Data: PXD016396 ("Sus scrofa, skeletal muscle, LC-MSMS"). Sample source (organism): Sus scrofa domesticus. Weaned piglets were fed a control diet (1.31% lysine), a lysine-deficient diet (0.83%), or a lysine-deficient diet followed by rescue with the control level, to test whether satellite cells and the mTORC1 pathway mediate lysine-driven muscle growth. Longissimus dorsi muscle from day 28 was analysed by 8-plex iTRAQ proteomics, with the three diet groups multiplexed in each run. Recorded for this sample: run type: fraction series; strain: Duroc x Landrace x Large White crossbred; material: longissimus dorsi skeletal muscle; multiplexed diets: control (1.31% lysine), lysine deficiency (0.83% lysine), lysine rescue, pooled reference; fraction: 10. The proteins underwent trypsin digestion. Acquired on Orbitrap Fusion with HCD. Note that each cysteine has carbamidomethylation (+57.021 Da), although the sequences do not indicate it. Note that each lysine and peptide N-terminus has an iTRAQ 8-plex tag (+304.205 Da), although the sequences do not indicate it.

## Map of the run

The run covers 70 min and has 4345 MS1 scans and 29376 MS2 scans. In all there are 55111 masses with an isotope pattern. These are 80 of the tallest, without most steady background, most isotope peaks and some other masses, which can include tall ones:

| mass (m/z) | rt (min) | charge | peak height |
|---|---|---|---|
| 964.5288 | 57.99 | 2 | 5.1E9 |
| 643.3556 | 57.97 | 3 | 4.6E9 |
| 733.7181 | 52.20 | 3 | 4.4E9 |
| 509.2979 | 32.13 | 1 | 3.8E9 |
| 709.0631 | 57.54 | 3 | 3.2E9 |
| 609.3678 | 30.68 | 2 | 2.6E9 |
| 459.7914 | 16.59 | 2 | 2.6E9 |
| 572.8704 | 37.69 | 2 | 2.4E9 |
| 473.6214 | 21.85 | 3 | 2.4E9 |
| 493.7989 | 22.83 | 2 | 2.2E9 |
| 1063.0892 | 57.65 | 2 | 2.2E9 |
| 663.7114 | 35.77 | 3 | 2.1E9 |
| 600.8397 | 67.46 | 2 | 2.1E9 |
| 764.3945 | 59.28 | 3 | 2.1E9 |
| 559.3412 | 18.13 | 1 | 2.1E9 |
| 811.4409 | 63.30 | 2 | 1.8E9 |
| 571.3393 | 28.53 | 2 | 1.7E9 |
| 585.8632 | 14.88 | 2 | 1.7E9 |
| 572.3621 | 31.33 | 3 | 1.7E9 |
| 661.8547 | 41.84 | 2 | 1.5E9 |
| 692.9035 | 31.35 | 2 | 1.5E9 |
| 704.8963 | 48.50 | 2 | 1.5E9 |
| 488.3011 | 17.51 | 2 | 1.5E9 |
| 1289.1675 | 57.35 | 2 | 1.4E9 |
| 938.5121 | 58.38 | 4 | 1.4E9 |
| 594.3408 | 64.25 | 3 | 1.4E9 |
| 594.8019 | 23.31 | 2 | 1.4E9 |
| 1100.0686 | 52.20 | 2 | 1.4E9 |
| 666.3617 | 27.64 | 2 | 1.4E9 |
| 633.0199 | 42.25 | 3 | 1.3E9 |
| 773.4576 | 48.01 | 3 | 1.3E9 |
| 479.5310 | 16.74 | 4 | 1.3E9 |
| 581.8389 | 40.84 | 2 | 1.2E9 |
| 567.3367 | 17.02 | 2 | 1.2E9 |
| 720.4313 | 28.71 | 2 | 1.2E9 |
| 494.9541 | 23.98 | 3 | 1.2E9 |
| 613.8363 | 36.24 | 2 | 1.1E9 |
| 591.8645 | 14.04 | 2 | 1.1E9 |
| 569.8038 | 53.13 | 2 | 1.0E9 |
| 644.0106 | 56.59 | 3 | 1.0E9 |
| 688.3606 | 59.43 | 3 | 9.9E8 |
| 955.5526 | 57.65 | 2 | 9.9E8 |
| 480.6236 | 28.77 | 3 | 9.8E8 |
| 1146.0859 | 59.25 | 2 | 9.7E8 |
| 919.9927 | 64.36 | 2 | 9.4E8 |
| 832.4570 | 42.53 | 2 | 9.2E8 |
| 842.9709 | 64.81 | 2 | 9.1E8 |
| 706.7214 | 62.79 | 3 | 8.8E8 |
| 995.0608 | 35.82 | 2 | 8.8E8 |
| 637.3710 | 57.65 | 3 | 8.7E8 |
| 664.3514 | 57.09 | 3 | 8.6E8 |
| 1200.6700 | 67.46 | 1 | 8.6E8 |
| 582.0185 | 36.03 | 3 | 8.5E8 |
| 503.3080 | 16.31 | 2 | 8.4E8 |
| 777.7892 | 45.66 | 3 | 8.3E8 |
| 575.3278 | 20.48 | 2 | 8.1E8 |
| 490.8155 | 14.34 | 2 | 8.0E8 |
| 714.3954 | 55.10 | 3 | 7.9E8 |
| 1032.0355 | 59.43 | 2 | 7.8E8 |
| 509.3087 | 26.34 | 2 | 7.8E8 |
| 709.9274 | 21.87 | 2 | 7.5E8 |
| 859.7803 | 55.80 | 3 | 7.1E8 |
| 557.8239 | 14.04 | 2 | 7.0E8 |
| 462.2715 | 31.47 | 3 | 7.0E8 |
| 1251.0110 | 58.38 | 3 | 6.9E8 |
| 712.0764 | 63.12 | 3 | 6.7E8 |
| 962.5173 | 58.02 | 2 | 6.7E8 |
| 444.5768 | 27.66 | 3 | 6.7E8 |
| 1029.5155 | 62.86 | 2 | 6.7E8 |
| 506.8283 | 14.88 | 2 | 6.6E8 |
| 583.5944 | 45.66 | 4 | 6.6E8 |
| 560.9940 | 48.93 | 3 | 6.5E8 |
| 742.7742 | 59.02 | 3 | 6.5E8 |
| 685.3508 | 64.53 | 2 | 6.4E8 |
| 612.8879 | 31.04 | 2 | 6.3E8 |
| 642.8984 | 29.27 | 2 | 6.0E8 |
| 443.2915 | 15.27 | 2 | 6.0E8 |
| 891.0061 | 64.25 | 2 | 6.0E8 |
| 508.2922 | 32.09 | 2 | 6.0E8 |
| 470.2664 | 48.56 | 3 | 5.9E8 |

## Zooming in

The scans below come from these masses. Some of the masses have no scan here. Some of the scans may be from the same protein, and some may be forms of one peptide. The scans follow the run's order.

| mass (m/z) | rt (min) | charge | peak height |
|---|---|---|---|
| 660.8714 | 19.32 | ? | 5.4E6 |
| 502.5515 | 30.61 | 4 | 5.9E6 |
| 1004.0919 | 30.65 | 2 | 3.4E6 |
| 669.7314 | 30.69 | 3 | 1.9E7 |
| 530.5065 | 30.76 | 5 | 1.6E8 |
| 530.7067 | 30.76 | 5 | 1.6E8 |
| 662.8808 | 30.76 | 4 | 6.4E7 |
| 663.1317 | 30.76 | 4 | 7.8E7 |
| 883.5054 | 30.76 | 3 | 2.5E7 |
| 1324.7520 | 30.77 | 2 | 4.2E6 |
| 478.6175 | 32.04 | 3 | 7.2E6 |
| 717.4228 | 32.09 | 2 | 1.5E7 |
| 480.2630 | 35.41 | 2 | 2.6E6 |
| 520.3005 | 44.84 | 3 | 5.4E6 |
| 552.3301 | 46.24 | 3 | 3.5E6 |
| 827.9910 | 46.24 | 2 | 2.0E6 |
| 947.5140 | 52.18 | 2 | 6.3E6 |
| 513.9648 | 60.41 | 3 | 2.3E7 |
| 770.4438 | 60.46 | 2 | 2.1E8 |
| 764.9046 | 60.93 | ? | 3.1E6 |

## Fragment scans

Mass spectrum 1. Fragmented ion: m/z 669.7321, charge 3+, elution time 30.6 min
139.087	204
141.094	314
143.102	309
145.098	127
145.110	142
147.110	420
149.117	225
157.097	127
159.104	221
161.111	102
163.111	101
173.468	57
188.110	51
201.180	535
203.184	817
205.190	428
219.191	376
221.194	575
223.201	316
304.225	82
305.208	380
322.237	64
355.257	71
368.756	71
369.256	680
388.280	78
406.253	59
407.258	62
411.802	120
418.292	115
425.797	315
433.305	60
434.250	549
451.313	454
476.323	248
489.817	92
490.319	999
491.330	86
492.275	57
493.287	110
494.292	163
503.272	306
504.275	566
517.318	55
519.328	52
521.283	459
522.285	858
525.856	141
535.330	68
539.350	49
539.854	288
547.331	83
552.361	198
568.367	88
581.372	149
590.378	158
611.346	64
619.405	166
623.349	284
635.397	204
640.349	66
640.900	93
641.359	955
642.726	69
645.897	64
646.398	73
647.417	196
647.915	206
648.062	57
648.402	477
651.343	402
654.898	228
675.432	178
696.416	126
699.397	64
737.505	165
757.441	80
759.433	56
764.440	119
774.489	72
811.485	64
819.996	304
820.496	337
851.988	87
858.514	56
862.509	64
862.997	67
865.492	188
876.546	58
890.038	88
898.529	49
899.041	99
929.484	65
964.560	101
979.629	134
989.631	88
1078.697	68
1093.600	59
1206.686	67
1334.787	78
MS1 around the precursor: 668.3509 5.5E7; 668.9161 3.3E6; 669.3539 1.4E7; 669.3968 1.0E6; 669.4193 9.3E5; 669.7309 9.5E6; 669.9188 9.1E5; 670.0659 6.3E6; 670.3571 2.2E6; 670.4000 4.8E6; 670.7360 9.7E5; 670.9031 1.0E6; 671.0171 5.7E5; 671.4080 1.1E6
ID: KLEVTEM[+15.9949]TK
ID confidence: high, 99%
From: Titin (A0A480SN35)
Assigned peaks:
305.208: cleaved tag
369.256: b1^2
425.797: b2^2
433.305: y1-H2O
451.313: y1
490.319: b3^2
535.330: y2-NH3
539.854: b4^2
552.361: y2
581.372: b5-H2O^2
590.378: b5^2
635.397: y3-CH4SO
645.897: b6-H2O^2
646.398: b6-H2O^2 M+1
654.898: b6^2
699.397: y3
737.505: b1
764.440: y4-CH4SO
929.484: y5
979.629: b3
1078.697: b4
1093.600: y7-CH4SO

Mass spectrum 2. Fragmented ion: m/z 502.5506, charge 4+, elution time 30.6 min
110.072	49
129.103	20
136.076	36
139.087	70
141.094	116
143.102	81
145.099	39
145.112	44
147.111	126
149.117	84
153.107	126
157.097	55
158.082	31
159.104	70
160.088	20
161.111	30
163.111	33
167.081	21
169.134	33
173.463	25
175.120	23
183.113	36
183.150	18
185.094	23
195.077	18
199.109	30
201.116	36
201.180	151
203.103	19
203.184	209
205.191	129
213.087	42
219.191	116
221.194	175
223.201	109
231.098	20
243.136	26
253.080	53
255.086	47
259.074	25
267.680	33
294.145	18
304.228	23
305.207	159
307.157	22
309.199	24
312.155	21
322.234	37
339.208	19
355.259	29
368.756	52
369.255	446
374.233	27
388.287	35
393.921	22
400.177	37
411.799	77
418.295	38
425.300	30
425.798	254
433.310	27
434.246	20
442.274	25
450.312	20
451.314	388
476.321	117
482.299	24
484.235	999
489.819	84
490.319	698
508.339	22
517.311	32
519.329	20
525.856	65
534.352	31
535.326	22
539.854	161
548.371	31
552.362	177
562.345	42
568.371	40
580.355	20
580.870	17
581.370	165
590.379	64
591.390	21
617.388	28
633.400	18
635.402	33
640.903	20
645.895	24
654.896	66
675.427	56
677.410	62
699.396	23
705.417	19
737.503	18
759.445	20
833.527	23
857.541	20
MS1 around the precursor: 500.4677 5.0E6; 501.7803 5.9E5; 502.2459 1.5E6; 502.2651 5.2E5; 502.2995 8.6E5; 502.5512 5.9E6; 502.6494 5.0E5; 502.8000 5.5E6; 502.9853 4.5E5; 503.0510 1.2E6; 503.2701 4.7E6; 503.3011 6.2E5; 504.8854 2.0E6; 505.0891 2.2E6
Same neutral mass as scan 1, at another charge and at about the same time. Shared peaks include scan 1's b2^2, b3^2, b4^2, b5^2, b6^2, y1, y2 and y3.
ID: KLEVTEM[+15.9949]TK
ID confidence: high, 99%
From: Titin (A0A480SN35)
Assigned peaks:
267.680: y2-H2O^2
305.207: cleaved tag
369.255: b1^2
425.798: b2^2
451.314: y1
490.319: b3^2
534.352: y2-H2O
539.854: b4^2
552.362: y2
581.370: b5-H2O^2
590.379: b5^2
635.402: y3-CH4SO
645.895: b6-H2O^2
654.896: b6^2
699.396: y3
737.503: b1

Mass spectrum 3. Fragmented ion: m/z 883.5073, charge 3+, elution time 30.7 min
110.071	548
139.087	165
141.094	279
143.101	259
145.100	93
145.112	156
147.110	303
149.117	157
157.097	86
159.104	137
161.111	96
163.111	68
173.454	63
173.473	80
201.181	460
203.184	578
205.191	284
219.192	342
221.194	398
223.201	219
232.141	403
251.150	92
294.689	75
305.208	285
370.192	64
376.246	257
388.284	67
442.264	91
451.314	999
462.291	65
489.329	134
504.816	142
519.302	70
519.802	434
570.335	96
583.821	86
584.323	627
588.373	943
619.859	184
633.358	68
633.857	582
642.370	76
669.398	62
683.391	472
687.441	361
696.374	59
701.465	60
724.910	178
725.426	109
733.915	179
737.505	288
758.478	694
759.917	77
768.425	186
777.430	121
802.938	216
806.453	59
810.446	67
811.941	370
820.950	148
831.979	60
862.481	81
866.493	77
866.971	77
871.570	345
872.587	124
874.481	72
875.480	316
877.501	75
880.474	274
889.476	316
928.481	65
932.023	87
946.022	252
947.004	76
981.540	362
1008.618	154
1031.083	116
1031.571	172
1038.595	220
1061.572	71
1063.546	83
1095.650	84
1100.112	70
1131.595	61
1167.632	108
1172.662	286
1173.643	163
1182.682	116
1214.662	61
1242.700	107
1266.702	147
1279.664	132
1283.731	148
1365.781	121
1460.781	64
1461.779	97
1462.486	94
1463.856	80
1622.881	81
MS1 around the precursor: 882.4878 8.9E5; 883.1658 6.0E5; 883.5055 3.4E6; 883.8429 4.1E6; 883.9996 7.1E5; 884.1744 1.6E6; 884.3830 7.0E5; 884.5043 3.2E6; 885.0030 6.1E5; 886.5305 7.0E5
ID: KGEDEVVTSSHLAVHK
ID confidence: high, 99%
From: Titin (A0A480SN35)
Assigned peaks:
110.071: immonium H
251.150: HL internal
294.689: y2^2
305.208: cleaved tag
451.314: y1
462.291: b3^2
504.816: y6^2
519.802: b4^2
584.323: b5^2
588.373: y2
633.358: y9-H2O^2
633.857: b6^2
642.370: y9^2
683.391: b7^2
687.441: y3
724.910: b8-H2O^2
733.915: b8^2
737.505: b1
758.478: y4
768.425: b9-H2O^2
777.430: b9^2
811.941: b10-H2O^2
820.950: b10^2
871.570: y5
877.501: p-H2O^3
880.474: b11-H2O^2
889.476: b11^2
946.022: b12^2
981.540: b13^2
1008.618: y6
1031.083: b14^2
1038.595: b4
1095.650: y7
1167.632: b5
1182.682: y8
1266.702: b6
1283.731: y9
1365.781: b7
1463.856: y11-H2O
1622.881: b10-H2O

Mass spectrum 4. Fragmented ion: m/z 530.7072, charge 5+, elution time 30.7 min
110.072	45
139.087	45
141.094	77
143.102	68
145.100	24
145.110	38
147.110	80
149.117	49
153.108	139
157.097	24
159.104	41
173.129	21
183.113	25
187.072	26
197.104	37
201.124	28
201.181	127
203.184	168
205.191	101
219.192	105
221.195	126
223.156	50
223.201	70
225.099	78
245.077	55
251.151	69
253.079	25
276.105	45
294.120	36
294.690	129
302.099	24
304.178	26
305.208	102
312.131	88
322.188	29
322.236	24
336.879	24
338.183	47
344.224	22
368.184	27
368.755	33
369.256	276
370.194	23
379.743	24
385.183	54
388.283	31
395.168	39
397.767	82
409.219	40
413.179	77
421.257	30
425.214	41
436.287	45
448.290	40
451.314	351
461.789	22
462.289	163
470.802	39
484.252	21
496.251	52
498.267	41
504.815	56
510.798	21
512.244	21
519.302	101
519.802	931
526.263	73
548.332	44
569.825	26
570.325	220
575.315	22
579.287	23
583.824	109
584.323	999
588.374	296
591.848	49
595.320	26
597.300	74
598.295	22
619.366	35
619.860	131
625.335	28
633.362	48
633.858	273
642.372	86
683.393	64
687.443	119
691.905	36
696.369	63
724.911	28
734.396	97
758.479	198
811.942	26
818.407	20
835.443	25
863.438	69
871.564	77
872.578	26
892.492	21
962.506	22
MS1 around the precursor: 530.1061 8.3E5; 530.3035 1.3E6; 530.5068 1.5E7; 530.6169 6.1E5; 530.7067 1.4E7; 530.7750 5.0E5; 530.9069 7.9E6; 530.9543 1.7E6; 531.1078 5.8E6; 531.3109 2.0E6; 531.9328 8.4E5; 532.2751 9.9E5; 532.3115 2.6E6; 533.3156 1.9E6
ID: KGEDEVVTSSHLAVHK picked at isotope +1
ID confidence: high, 99%
From: Titin (A0A480SN35)
Assigned peaks:
110.072: immonium H
173.129: VT-CO internal
183.113: VT-H2O internal
187.072: GE internal
197.104: SH-CO internal
201.124: VT internal
223.156: HL-CO internal
225.099: SH internal
245.077: ED internal
251.151: HL internal
294.120: SSH-H2O internal
294.690: y2^2
302.099: GED internal
312.131: SSH internal
322.188: HLA internal
336.879: y6^3
338.183: SHL internal
344.224: y3^2
369.256: b1^2
379.743: y4^2
397.767: b2^2
409.219: SHLA internal
413.179: TSSH internal
425.214: SSHL internal
436.287: y5^2
451.314: y1
462.289: b3^2
504.815: y6^2
510.798: b4-H2O^2
519.802: b4^2
548.332: y7^2
575.315: b5-H2O^2
584.323: b5^2
588.374: y2
591.848: y8^2
633.362: y9-H2O^2
633.858: b6^2
642.372: y9^2
683.393: b7^2
687.443: y3
691.905: y10^2
724.911: b8-H2O^2
758.479: y4
811.942: b10-H2O^2
871.564: y5

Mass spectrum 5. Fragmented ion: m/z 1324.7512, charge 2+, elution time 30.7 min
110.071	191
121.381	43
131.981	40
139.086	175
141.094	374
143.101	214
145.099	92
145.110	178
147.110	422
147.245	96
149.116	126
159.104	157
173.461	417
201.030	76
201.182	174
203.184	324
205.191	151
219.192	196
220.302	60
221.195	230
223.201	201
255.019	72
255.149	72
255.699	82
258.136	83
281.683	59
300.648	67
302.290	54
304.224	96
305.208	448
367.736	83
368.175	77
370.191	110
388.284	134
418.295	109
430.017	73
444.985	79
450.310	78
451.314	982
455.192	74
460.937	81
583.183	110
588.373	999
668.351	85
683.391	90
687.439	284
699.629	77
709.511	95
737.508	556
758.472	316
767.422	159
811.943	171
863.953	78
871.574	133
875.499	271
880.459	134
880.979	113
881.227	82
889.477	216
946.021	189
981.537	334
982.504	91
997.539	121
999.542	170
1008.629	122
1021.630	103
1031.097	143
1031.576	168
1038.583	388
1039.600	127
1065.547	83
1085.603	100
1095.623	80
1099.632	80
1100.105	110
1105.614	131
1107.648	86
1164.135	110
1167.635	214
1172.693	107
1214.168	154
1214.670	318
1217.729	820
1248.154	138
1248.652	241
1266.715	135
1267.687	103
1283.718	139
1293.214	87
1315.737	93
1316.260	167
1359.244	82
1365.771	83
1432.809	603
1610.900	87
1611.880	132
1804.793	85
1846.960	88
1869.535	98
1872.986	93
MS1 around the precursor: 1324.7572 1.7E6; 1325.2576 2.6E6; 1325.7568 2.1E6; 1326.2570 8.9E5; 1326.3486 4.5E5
Same neutral mass as scan 3, in a different charge state and at about the same time. Shared peaks include scan 3's b13^2, y1, y2, y3, y4, y5, y6 and y9.
ID: KGEDEVVTSSHLAVHK
ID confidence: high, 99%
From: Titin (A0A480SN35)
Assigned peaks:
110.071: immonium H
305.208: cleaved tag
451.314: y1
588.373: y2
683.391: y10-NH3^2
687.439: y3
709.511: a1
737.508: b1
758.472: y4
811.943: b10-H2O^2
871.574: y5
880.459: b11-H2O^2
880.979: b11-NH3^2
889.477: b11^2
946.021: b12^2
981.537: b13^2
1008.629: y6
1038.583: b4
1167.635: b5
1266.715: b6
1283.718: y9
1315.737: p-H2O^2
1316.260: p-NH3^2
1365.771: b7
1610.900: y12
1872.986: b12-H2O

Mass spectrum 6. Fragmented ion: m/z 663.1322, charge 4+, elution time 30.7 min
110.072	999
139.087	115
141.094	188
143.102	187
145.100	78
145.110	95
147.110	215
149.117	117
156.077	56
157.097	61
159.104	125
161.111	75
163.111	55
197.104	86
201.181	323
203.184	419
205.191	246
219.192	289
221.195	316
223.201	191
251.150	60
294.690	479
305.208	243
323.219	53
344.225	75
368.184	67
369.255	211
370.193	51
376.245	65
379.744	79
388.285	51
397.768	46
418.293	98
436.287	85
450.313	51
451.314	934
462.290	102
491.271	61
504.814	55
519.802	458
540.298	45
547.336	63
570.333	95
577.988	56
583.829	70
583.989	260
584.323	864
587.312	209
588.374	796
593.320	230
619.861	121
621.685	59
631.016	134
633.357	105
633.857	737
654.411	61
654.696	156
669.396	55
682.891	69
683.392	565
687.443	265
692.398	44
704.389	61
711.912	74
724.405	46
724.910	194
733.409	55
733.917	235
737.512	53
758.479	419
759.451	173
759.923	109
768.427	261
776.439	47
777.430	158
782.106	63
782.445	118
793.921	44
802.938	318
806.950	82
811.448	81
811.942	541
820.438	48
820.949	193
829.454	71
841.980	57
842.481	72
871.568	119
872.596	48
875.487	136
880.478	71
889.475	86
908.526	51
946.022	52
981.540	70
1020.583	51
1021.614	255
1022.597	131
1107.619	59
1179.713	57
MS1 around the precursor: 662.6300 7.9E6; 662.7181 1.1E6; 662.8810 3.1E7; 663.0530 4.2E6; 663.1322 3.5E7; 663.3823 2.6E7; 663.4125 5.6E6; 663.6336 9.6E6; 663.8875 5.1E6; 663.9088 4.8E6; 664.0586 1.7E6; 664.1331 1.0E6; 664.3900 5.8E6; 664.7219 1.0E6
ID: KGEDEVVTSSHLAVHK picked at isotope +1
ID confidence: high, 99%
From: Titin (A0A480SN35)
Assigned peaks:
110.072: immonium H
251.150: HL internal
294.690: y2^2
344.225: y3^2
369.255: b1^2
379.744: y4^2
397.768: b2^2
436.287: y5^2
451.314: y1
462.290: b3^2
504.814: y6^2
519.802: b4^2
584.323: b5^2
588.374: y2
593.320: b11^3
631.016: b12^3
633.357: y9-H2O^2
633.857: b6^2
654.696: b13^3
682.891: y10-H2O^2
683.392: b7^2
687.443: y3
724.910: b8-H2O^2
733.409: b15^3
733.917: b8^2
737.512: b1
758.479: y4
768.427: b9-H2O^2
777.430: b9^2
811.942: b10-H2O^2
820.949: b10^2
871.568: y5
880.478: b11-H2O^2
889.475: b11^2
946.022: b12^2
981.540: b13^2
1020.583: b4-H2O

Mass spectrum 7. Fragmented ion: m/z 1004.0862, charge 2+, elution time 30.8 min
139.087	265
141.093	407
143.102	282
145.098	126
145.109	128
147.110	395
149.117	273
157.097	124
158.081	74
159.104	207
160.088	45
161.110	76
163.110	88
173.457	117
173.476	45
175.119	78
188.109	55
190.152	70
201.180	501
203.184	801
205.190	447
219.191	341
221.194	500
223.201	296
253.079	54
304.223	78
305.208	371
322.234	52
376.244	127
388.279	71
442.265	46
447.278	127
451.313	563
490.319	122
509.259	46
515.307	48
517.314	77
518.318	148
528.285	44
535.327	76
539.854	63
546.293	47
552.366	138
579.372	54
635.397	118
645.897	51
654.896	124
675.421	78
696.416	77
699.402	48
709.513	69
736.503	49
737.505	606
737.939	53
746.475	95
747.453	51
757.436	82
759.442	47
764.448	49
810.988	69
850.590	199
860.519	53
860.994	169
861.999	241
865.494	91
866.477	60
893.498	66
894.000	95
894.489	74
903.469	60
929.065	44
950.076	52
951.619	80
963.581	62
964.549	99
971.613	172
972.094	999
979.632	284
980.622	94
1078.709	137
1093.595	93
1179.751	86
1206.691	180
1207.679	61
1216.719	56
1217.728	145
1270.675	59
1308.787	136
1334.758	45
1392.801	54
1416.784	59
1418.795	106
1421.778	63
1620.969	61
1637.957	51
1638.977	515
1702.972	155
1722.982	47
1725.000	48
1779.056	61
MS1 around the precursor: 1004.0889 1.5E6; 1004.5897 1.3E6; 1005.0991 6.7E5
The same neutral mass as scan 2, in a different charge state and at about the same time. Recurring here: that scan's b1, b4^2, b6^2, y1, y2 and y3.
ID: KLEVTEM[+15.9949]TK
ID confidence: fairly high, 90%
From: Titin (A0A480SN35)
Assigned peaks:
305.208: cleaved tag
451.313: y1
535.327: y2-NH3
539.854: b4^2
552.366: y2
635.397: y3-CH4SO
645.897: b6-H2O^2
654.896: b6^2
699.402: y3
709.513: a1
737.505: b1
850.590: b2
964.549: y6-CH4SO
972.094: p-CH4SO^2
979.632: b3
1078.709: b4
1093.595: y7-CH4SO
1179.751: b5
1270.675: y8
1308.787: b6

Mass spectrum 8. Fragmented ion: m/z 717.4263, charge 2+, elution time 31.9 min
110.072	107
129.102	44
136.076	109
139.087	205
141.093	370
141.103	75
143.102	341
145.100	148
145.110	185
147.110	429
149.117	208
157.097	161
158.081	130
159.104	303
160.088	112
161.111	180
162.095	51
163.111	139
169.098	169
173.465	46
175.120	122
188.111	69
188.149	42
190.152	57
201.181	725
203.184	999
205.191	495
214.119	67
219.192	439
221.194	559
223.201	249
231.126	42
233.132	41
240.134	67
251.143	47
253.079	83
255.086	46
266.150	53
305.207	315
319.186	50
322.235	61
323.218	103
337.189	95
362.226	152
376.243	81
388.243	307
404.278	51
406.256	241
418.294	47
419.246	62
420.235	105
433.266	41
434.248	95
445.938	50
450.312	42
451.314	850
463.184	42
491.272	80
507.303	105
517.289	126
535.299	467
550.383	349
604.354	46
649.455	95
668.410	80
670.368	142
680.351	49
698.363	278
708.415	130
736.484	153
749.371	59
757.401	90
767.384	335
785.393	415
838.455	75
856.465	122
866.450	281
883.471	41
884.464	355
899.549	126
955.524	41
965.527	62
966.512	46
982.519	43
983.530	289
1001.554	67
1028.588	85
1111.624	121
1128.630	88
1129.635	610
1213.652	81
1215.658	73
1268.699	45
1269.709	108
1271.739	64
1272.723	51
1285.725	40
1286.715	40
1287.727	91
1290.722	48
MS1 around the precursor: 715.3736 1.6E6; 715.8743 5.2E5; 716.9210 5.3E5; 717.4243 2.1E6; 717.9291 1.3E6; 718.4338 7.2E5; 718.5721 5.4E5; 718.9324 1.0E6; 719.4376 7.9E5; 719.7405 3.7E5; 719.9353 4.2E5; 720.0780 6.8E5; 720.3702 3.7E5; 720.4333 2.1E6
ID: TEYSVVK
ID confidence: high, 99%
From: Titin (A0A480SN35)
Assigned peaks:
136.076: immonium Y
406.256: b1
451.314: y1
507.303: a2
517.289: b2-H2O
535.299: b2
550.383: y2
649.455: y3
670.368: a3
680.351: b3-H2O
698.363: b3
708.415: p-H2O^2
736.484: y4
757.401: a4
767.384: b4-H2O
785.393: b4
856.465: a5
866.450: b5-H2O
884.464: b5
899.549: y5
965.527: b6-H2O
983.530: b6
1028.588: y6

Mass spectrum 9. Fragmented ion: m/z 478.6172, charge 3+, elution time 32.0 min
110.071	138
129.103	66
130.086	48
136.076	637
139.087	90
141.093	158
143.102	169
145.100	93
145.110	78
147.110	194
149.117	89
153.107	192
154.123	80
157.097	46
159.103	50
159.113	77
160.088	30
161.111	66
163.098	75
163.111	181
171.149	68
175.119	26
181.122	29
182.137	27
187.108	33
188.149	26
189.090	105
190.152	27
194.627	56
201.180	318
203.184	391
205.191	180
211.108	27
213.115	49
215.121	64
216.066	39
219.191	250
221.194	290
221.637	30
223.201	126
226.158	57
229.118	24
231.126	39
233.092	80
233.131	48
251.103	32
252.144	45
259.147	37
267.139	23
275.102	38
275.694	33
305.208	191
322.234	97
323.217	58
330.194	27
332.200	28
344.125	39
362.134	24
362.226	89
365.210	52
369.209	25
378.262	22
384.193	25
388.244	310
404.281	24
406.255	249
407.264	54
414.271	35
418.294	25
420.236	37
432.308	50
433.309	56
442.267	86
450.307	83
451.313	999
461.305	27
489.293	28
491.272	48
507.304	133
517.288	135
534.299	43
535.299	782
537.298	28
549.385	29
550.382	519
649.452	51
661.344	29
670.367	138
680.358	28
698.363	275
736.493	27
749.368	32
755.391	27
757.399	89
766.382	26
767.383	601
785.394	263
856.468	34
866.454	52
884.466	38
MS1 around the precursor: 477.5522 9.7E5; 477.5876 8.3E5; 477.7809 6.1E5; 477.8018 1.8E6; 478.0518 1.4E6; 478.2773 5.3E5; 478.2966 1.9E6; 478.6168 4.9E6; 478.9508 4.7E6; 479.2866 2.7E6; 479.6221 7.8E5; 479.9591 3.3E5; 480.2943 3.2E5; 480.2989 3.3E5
Same neutral mass as scan 8, at another charge and at about the same time. The peaks in common include that scan's b2, b3, b4, b5, y1, y2, y3 and y4.
ID: TEYSVVK
ID confidence: high, 99%
From: Titin (A0A480SN35)
Assigned peaks:
136.076: immonium Y
159.113: SV-CO internal
187.108: SV internal
226.158: y1^2
233.092: YS-H2O internal
251.103: YS internal
275.694: y2^2
378.262: a1
406.255: b1
451.313: y1
507.304: a2
517.288: b2-H2O
535.299: b2
550.382: y2
649.452: y3
670.367: a3
680.358: b3-H2O
698.363: b3
736.493: y4
757.399: a4
767.383: b4-H2O
785.394: b4
856.468: a5
866.454: b5-H2O
884.466: b5

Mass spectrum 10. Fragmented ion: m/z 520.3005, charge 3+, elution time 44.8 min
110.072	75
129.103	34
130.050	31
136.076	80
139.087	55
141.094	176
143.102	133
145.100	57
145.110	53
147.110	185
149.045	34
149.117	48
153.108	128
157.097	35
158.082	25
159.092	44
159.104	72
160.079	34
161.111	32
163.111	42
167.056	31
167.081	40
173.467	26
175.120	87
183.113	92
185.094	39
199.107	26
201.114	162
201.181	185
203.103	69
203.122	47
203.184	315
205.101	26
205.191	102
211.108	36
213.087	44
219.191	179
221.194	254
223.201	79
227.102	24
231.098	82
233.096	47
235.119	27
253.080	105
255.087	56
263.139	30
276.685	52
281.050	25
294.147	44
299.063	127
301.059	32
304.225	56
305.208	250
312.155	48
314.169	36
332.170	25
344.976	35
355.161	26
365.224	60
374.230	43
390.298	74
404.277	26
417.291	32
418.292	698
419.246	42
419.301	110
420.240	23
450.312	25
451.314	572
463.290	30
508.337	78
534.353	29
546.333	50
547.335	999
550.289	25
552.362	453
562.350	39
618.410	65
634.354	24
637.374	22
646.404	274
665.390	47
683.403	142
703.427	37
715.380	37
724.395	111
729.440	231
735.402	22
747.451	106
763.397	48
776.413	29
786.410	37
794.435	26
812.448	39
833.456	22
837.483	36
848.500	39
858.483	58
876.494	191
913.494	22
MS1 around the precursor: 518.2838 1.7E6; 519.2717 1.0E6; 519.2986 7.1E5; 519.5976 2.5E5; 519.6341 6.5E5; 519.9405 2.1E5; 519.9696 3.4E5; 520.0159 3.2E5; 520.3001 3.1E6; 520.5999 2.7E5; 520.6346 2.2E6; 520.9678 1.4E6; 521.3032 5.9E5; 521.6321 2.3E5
ID: LEVTEMTK
ID confidence: high, 99%
From: Titin (A0A480SN35)
Assigned peaks:
203.103: TE-CO internal
205.101: MT-CO internal
213.087: TE-H2O internal
231.098: TE internal
233.096: MT internal
276.685: y2^2
390.298: a1
418.292: b1
451.314: y1
534.353: y2-H2O
547.335: b2
552.362: y2
618.410: a3
646.404: b3
665.390: y3-H2O
683.403: y3
729.440: b4-H2O
747.451: b4
794.435: y4-H2O
812.448: y4
848.500: a5
858.483: b5-H2O
876.494: b5
913.494: y5

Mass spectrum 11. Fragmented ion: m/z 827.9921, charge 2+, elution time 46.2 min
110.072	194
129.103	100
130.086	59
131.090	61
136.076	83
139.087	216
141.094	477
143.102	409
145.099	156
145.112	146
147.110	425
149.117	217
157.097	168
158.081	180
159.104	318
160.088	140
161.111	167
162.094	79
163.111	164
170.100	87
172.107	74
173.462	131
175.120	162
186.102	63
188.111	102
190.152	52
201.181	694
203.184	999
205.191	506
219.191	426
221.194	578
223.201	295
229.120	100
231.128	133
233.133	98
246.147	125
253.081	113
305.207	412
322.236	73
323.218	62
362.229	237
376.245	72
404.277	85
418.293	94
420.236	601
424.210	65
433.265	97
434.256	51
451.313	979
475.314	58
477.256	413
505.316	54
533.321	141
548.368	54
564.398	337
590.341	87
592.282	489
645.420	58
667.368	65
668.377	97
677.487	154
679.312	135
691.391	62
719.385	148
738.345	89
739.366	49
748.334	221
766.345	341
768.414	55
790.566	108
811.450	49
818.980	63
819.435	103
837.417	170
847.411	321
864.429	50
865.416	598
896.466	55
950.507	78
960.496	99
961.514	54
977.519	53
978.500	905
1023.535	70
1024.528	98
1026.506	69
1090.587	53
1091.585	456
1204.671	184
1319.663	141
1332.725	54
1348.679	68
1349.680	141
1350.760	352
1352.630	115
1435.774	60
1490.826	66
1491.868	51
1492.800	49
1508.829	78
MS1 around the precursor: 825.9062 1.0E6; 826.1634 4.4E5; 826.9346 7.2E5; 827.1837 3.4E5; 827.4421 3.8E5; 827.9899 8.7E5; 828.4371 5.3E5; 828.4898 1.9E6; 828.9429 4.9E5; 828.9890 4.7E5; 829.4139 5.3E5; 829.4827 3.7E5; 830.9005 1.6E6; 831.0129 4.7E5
ID: GDN[+0.9840]SSVLIIK
ID confidence: high, 99%
From: Titin (A0A480SN35)
Assigned peaks:
362.229: b1
451.313: y1
477.256: b2
564.398: y2
592.282: b3
677.487: y3
679.312: b4
748.334: b5-H2O
766.345: b5
790.566: y4
818.980: p-H2O^2
837.417: a6
847.411: b6-H2O
865.416: b6
950.507: a7
960.496: b7-H2O
978.500: b7
1091.585: b8
1204.671: b9

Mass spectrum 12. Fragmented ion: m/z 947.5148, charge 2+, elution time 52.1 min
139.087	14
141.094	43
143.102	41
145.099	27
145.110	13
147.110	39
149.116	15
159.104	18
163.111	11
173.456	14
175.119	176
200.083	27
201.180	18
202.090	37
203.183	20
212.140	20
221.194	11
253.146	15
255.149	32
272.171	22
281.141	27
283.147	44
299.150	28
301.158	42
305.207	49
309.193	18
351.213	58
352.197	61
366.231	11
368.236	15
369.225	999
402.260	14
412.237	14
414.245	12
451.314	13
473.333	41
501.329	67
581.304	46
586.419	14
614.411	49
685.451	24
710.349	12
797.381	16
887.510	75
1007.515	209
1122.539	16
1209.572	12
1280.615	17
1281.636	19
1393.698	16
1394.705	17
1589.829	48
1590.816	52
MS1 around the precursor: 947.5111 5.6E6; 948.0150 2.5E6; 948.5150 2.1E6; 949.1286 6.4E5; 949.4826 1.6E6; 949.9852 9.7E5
ID: PVLASDPLSEPDPPR
ID confidence: high, 99%
From: Titin (A0A480SN35)
Assigned peaks:
175.119: y1
255.149: y2-NH3
272.171: y2
351.213: y3-H2O
352.197: y3-NH3
369.225: y3
402.260: b1
473.333: a2
501.329: b2
581.304: y5
586.419: a3
614.411: b3
685.451: b4
710.349: y6
797.381: y7
887.510: b6
1007.515: y9
1122.539: y10
1209.572: y11
1280.615: y12
1393.698: y13
1394.705: y13 M+1

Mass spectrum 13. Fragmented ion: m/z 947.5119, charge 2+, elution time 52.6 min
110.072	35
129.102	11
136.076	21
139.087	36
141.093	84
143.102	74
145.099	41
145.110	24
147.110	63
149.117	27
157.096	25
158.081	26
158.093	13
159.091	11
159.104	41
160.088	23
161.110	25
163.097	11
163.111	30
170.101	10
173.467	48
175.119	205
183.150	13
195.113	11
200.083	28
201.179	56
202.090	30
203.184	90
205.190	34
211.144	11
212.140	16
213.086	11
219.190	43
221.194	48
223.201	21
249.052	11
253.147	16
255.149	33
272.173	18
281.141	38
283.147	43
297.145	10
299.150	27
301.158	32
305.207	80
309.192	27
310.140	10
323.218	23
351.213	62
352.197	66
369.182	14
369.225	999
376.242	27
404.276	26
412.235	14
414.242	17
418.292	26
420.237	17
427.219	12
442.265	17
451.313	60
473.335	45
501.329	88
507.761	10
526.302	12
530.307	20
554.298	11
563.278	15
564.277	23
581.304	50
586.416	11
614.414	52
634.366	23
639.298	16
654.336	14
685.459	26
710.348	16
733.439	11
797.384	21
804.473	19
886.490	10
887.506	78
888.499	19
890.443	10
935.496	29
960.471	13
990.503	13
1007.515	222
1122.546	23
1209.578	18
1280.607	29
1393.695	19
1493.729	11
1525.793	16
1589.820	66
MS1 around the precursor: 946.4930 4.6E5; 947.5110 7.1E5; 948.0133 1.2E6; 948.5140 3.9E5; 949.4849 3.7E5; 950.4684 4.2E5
Same precursor as scan 12 and at about the same time. Recurring here: that scan's y5, y6, y7, y9, y10, y11, y12 and y13.
ID: PVLASDPLSEPDPPR
ID confidence: high, 99%
From: Titin (A0A480SN35)
Assigned peaks:
158.093: y1-NH3
175.119: y1
183.150: PL-CO internal
195.113: PP internal
211.144: PL internal
213.086: DP internal
255.149: y2-NH3
272.173: y2
310.140: PDP internal
351.213: y3-H2O
352.197: y3-NH3
369.225: y3
427.219: PLSE internal
473.335: a2
501.329: b2
564.277: y5-NH3
581.304: y5
586.416: a3
614.414: b3
639.298: PLSEPD internal
685.459: b4
710.348: y6
797.384: y7
887.506: b6
990.503: y9-NH3
1007.515: y9
1122.546: y10
1209.578: y11
1280.607: y12
1393.695: y13
1525.793: b12

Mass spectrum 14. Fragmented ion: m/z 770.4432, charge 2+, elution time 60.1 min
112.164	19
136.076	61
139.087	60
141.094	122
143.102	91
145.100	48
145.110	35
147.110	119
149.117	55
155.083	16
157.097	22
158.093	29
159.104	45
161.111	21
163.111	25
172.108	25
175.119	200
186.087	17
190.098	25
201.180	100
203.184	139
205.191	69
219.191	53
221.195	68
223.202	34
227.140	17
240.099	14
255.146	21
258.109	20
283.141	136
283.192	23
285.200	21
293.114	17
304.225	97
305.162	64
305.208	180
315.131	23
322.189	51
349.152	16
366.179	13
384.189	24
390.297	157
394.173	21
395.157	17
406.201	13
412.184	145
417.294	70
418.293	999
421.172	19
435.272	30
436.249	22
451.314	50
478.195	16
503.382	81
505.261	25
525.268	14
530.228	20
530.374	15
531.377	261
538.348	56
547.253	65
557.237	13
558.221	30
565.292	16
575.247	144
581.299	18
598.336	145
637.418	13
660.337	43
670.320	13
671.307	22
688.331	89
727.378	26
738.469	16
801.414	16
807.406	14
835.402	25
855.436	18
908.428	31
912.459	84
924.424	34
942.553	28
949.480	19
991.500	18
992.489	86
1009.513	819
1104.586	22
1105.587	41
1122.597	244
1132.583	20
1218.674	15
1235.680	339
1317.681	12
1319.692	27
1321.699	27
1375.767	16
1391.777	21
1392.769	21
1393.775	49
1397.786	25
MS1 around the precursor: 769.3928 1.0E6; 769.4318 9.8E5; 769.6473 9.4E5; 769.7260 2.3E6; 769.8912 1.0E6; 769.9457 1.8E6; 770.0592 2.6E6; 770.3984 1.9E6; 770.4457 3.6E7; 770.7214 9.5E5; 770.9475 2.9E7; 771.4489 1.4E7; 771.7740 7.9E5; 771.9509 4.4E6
ID: LIPGQEYIFR
ID confidence: high, 99%
From: Titin (A0A480SN35)
Assigned peaks:
136.076: immonium Y
155.083: PG internal
158.093: y1-NH3
175.119: y1
186.087: GQ internal
240.099: QE-H2O internal
258.109: QE internal
283.141: PGQ internal
293.114: EY internal
305.162: y2-NH3
315.131: GQE internal
322.189: y2
406.201: EYI internal
412.184: PGQE internal
421.172: QEY internal
435.272: y3
478.195: GQEY internal
503.382: a2
505.261: y8^2
531.377: b2
575.247: PGQEY internal
598.336: y4
688.331: PGQEYI internal
727.378: y5
855.436: y6
912.459: y7
942.553: b6
991.500: y8-H2O
992.489: y8-NH3
1009.513: y8
1104.586: y9-H2O
1122.597: y9

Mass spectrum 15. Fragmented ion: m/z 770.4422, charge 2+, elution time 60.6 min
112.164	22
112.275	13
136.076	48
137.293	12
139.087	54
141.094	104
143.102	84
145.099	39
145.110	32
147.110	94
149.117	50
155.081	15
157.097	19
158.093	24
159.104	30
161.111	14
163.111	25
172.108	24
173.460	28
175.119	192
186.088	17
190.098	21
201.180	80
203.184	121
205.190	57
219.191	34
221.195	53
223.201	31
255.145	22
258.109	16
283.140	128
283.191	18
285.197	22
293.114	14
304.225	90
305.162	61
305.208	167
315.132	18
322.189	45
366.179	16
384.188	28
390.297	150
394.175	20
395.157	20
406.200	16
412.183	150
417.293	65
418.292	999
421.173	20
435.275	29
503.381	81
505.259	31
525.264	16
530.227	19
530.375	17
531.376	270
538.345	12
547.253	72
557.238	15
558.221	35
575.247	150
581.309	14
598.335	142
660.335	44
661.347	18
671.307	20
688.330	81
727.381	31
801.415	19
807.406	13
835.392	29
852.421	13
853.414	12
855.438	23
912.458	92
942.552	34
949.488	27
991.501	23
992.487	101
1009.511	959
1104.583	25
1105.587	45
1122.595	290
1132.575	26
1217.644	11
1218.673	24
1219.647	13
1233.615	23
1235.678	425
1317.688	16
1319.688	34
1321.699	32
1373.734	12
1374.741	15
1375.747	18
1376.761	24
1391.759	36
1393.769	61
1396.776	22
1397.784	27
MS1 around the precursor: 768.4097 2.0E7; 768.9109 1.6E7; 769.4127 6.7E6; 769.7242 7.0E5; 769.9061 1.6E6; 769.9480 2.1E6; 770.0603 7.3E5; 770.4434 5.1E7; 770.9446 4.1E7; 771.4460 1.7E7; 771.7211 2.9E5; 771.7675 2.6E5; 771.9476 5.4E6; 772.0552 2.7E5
Same precursor as scan 14 and at about the same time. Recurring here: that scan's y3, y4, y5, y6, y7, y8, y8^2 and y9.
ID: LIPGQEYIFR
ID confidence: high, 99%
From: Titin (A0A480SN35)
Assigned peaks:
136.076: immonium Y
155.081: PG internal
158.093: y1-NH3
175.119: y1
186.088: GQ internal
258.109: QE internal
283.140: PGQ internal
293.114: EY internal
305.162: y2-NH3
315.132: GQE internal
322.189: y2
390.297: a1
406.200: EYI internal
412.183: PGQE internal
418.292: b1
421.173: QEY internal
435.275: y3
503.381: a2
505.259: y8^2
531.376: b2
575.247: PGQEY internal
581.309: y4-NH3
598.335: y4
688.330: PGQEYI internal
727.381: y5
855.438: y6
912.458: y7
942.552: b6
991.501: y8-H2O
992.487: y8-NH3
1009.511: y8
1104.583: y9-H2O
1122.595: y9

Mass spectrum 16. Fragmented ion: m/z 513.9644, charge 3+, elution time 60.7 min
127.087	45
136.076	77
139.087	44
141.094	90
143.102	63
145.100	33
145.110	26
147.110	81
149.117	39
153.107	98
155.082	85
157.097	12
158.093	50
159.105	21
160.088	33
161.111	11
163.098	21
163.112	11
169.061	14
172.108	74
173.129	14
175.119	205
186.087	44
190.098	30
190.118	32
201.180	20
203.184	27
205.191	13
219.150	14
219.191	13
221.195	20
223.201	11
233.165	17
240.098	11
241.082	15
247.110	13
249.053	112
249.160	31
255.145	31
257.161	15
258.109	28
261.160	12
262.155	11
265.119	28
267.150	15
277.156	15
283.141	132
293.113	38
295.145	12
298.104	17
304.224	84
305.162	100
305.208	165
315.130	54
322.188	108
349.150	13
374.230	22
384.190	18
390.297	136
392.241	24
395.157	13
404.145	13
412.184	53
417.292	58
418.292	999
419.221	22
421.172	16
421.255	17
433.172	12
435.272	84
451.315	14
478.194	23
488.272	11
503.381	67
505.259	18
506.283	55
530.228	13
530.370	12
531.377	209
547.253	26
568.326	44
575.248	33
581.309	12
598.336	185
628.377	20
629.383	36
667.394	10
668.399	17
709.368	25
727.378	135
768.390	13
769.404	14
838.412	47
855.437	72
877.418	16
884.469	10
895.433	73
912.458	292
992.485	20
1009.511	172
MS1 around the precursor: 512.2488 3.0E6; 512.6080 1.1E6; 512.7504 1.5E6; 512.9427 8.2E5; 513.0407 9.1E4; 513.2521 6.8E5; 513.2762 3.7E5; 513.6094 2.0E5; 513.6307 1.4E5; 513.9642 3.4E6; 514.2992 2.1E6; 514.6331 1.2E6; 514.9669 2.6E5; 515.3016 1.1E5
Same neutral mass as scan 14, in a different charge state. Shared peaks include that scan's y2, y3, y4, y5, y6, y7, y8 and y8^2.
ID: LIPGQEYIFR
ID confidence: high, 99%
From: Titin (A0A480SN35)
Assigned peaks:
127.087: PG-CO internal
136.076: immonium Y
155.082: PG internal
158.093: y1-NH3
175.119: y1
186.087: GQ internal
233.165: IF-CO internal
240.098: QE-H2O internal
249.160: YI-CO internal
258.109: QE internal
261.160: IF internal
265.119: EY-CO internal
277.156: YI internal
283.141: PGQ internal
293.113: EY internal
305.162: y2-NH3
315.130: GQE internal
322.188: y2
412.184: PGQE internal
418.292: b1
419.221: y6-H2O^2
421.172: QEY internal
435.272: y3
478.194: GQEY internal
503.381: a2
505.259: y8^2
531.377: b2
575.248: PGQEY internal
581.309: y4-NH3
598.336: y4
709.368: y5-H2O
727.378: y5
838.412: y6-NH3
855.437: y6
895.433: y7-NH3
912.458: y7
992.485: y8-NH3
1009.511: y8

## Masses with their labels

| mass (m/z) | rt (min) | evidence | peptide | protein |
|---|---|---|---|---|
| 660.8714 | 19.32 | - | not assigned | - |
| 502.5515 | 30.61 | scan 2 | KLEVTEM[+15.9949]TK | Titin (A0A480SN35) |
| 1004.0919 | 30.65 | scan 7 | KLEVTEM[+15.9949]TK | Titin (A0A480SN35) |
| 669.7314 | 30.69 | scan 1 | KLEVTEM[+15.9949]TK | Titin (A0A480SN35) |
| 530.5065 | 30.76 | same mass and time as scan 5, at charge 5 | KGEDEVVTSSHLAVHK | Titin (A0A480SN35) |
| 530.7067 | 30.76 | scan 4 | KGEDEVVTSSHLAVHK picked at isotope +1 | Titin (A0A480SN35) |
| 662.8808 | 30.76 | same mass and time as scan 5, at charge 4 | KGEDEVVTSSHLAVHK | Titin (A0A480SN35) |
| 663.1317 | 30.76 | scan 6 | KGEDEVVTSSHLAVHK picked at isotope +1 | Titin (A0A480SN35) |
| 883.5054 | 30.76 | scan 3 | KGEDEVVTSSHLAVHK | Titin (A0A480SN35) |
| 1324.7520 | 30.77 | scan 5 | KGEDEVVTSSHLAVHK | Titin (A0A480SN35) |
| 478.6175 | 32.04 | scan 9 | TEYSVVK | Titin (A0A480SN35) |
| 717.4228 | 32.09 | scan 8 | TEYSVVK | Titin (A0A480SN35) |
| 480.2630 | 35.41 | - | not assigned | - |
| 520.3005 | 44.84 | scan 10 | LEVTEMTK | Titin (A0A480SN35) |
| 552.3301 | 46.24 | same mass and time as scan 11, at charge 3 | GDN[+0.9840]SSVLIIK | Titin (A0A480SN35) |
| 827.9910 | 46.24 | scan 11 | GDN[+0.9840]SSVLIIK | Titin (A0A480SN35) |
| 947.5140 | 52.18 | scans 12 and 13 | PVLASDPLSEPDPPR | Titin (A0A480SN35) |
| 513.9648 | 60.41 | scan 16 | LIPGQEYIFR | Titin (A0A480SN35) |
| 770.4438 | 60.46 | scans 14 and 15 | LIPGQEYIFR | Titin (A0A480SN35) |
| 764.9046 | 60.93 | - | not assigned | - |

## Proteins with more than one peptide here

- Scans 1, 2, 3, 4, 5, 6, 7, 8, 9, 10, 11, 12, 13, 14, 15 and 16: 7 peptides of Titin (A0A480SN35). These scans cover residues 13564-13587, 13623-13629, 13709-13734 and 13831-13840 of its 28113 residues.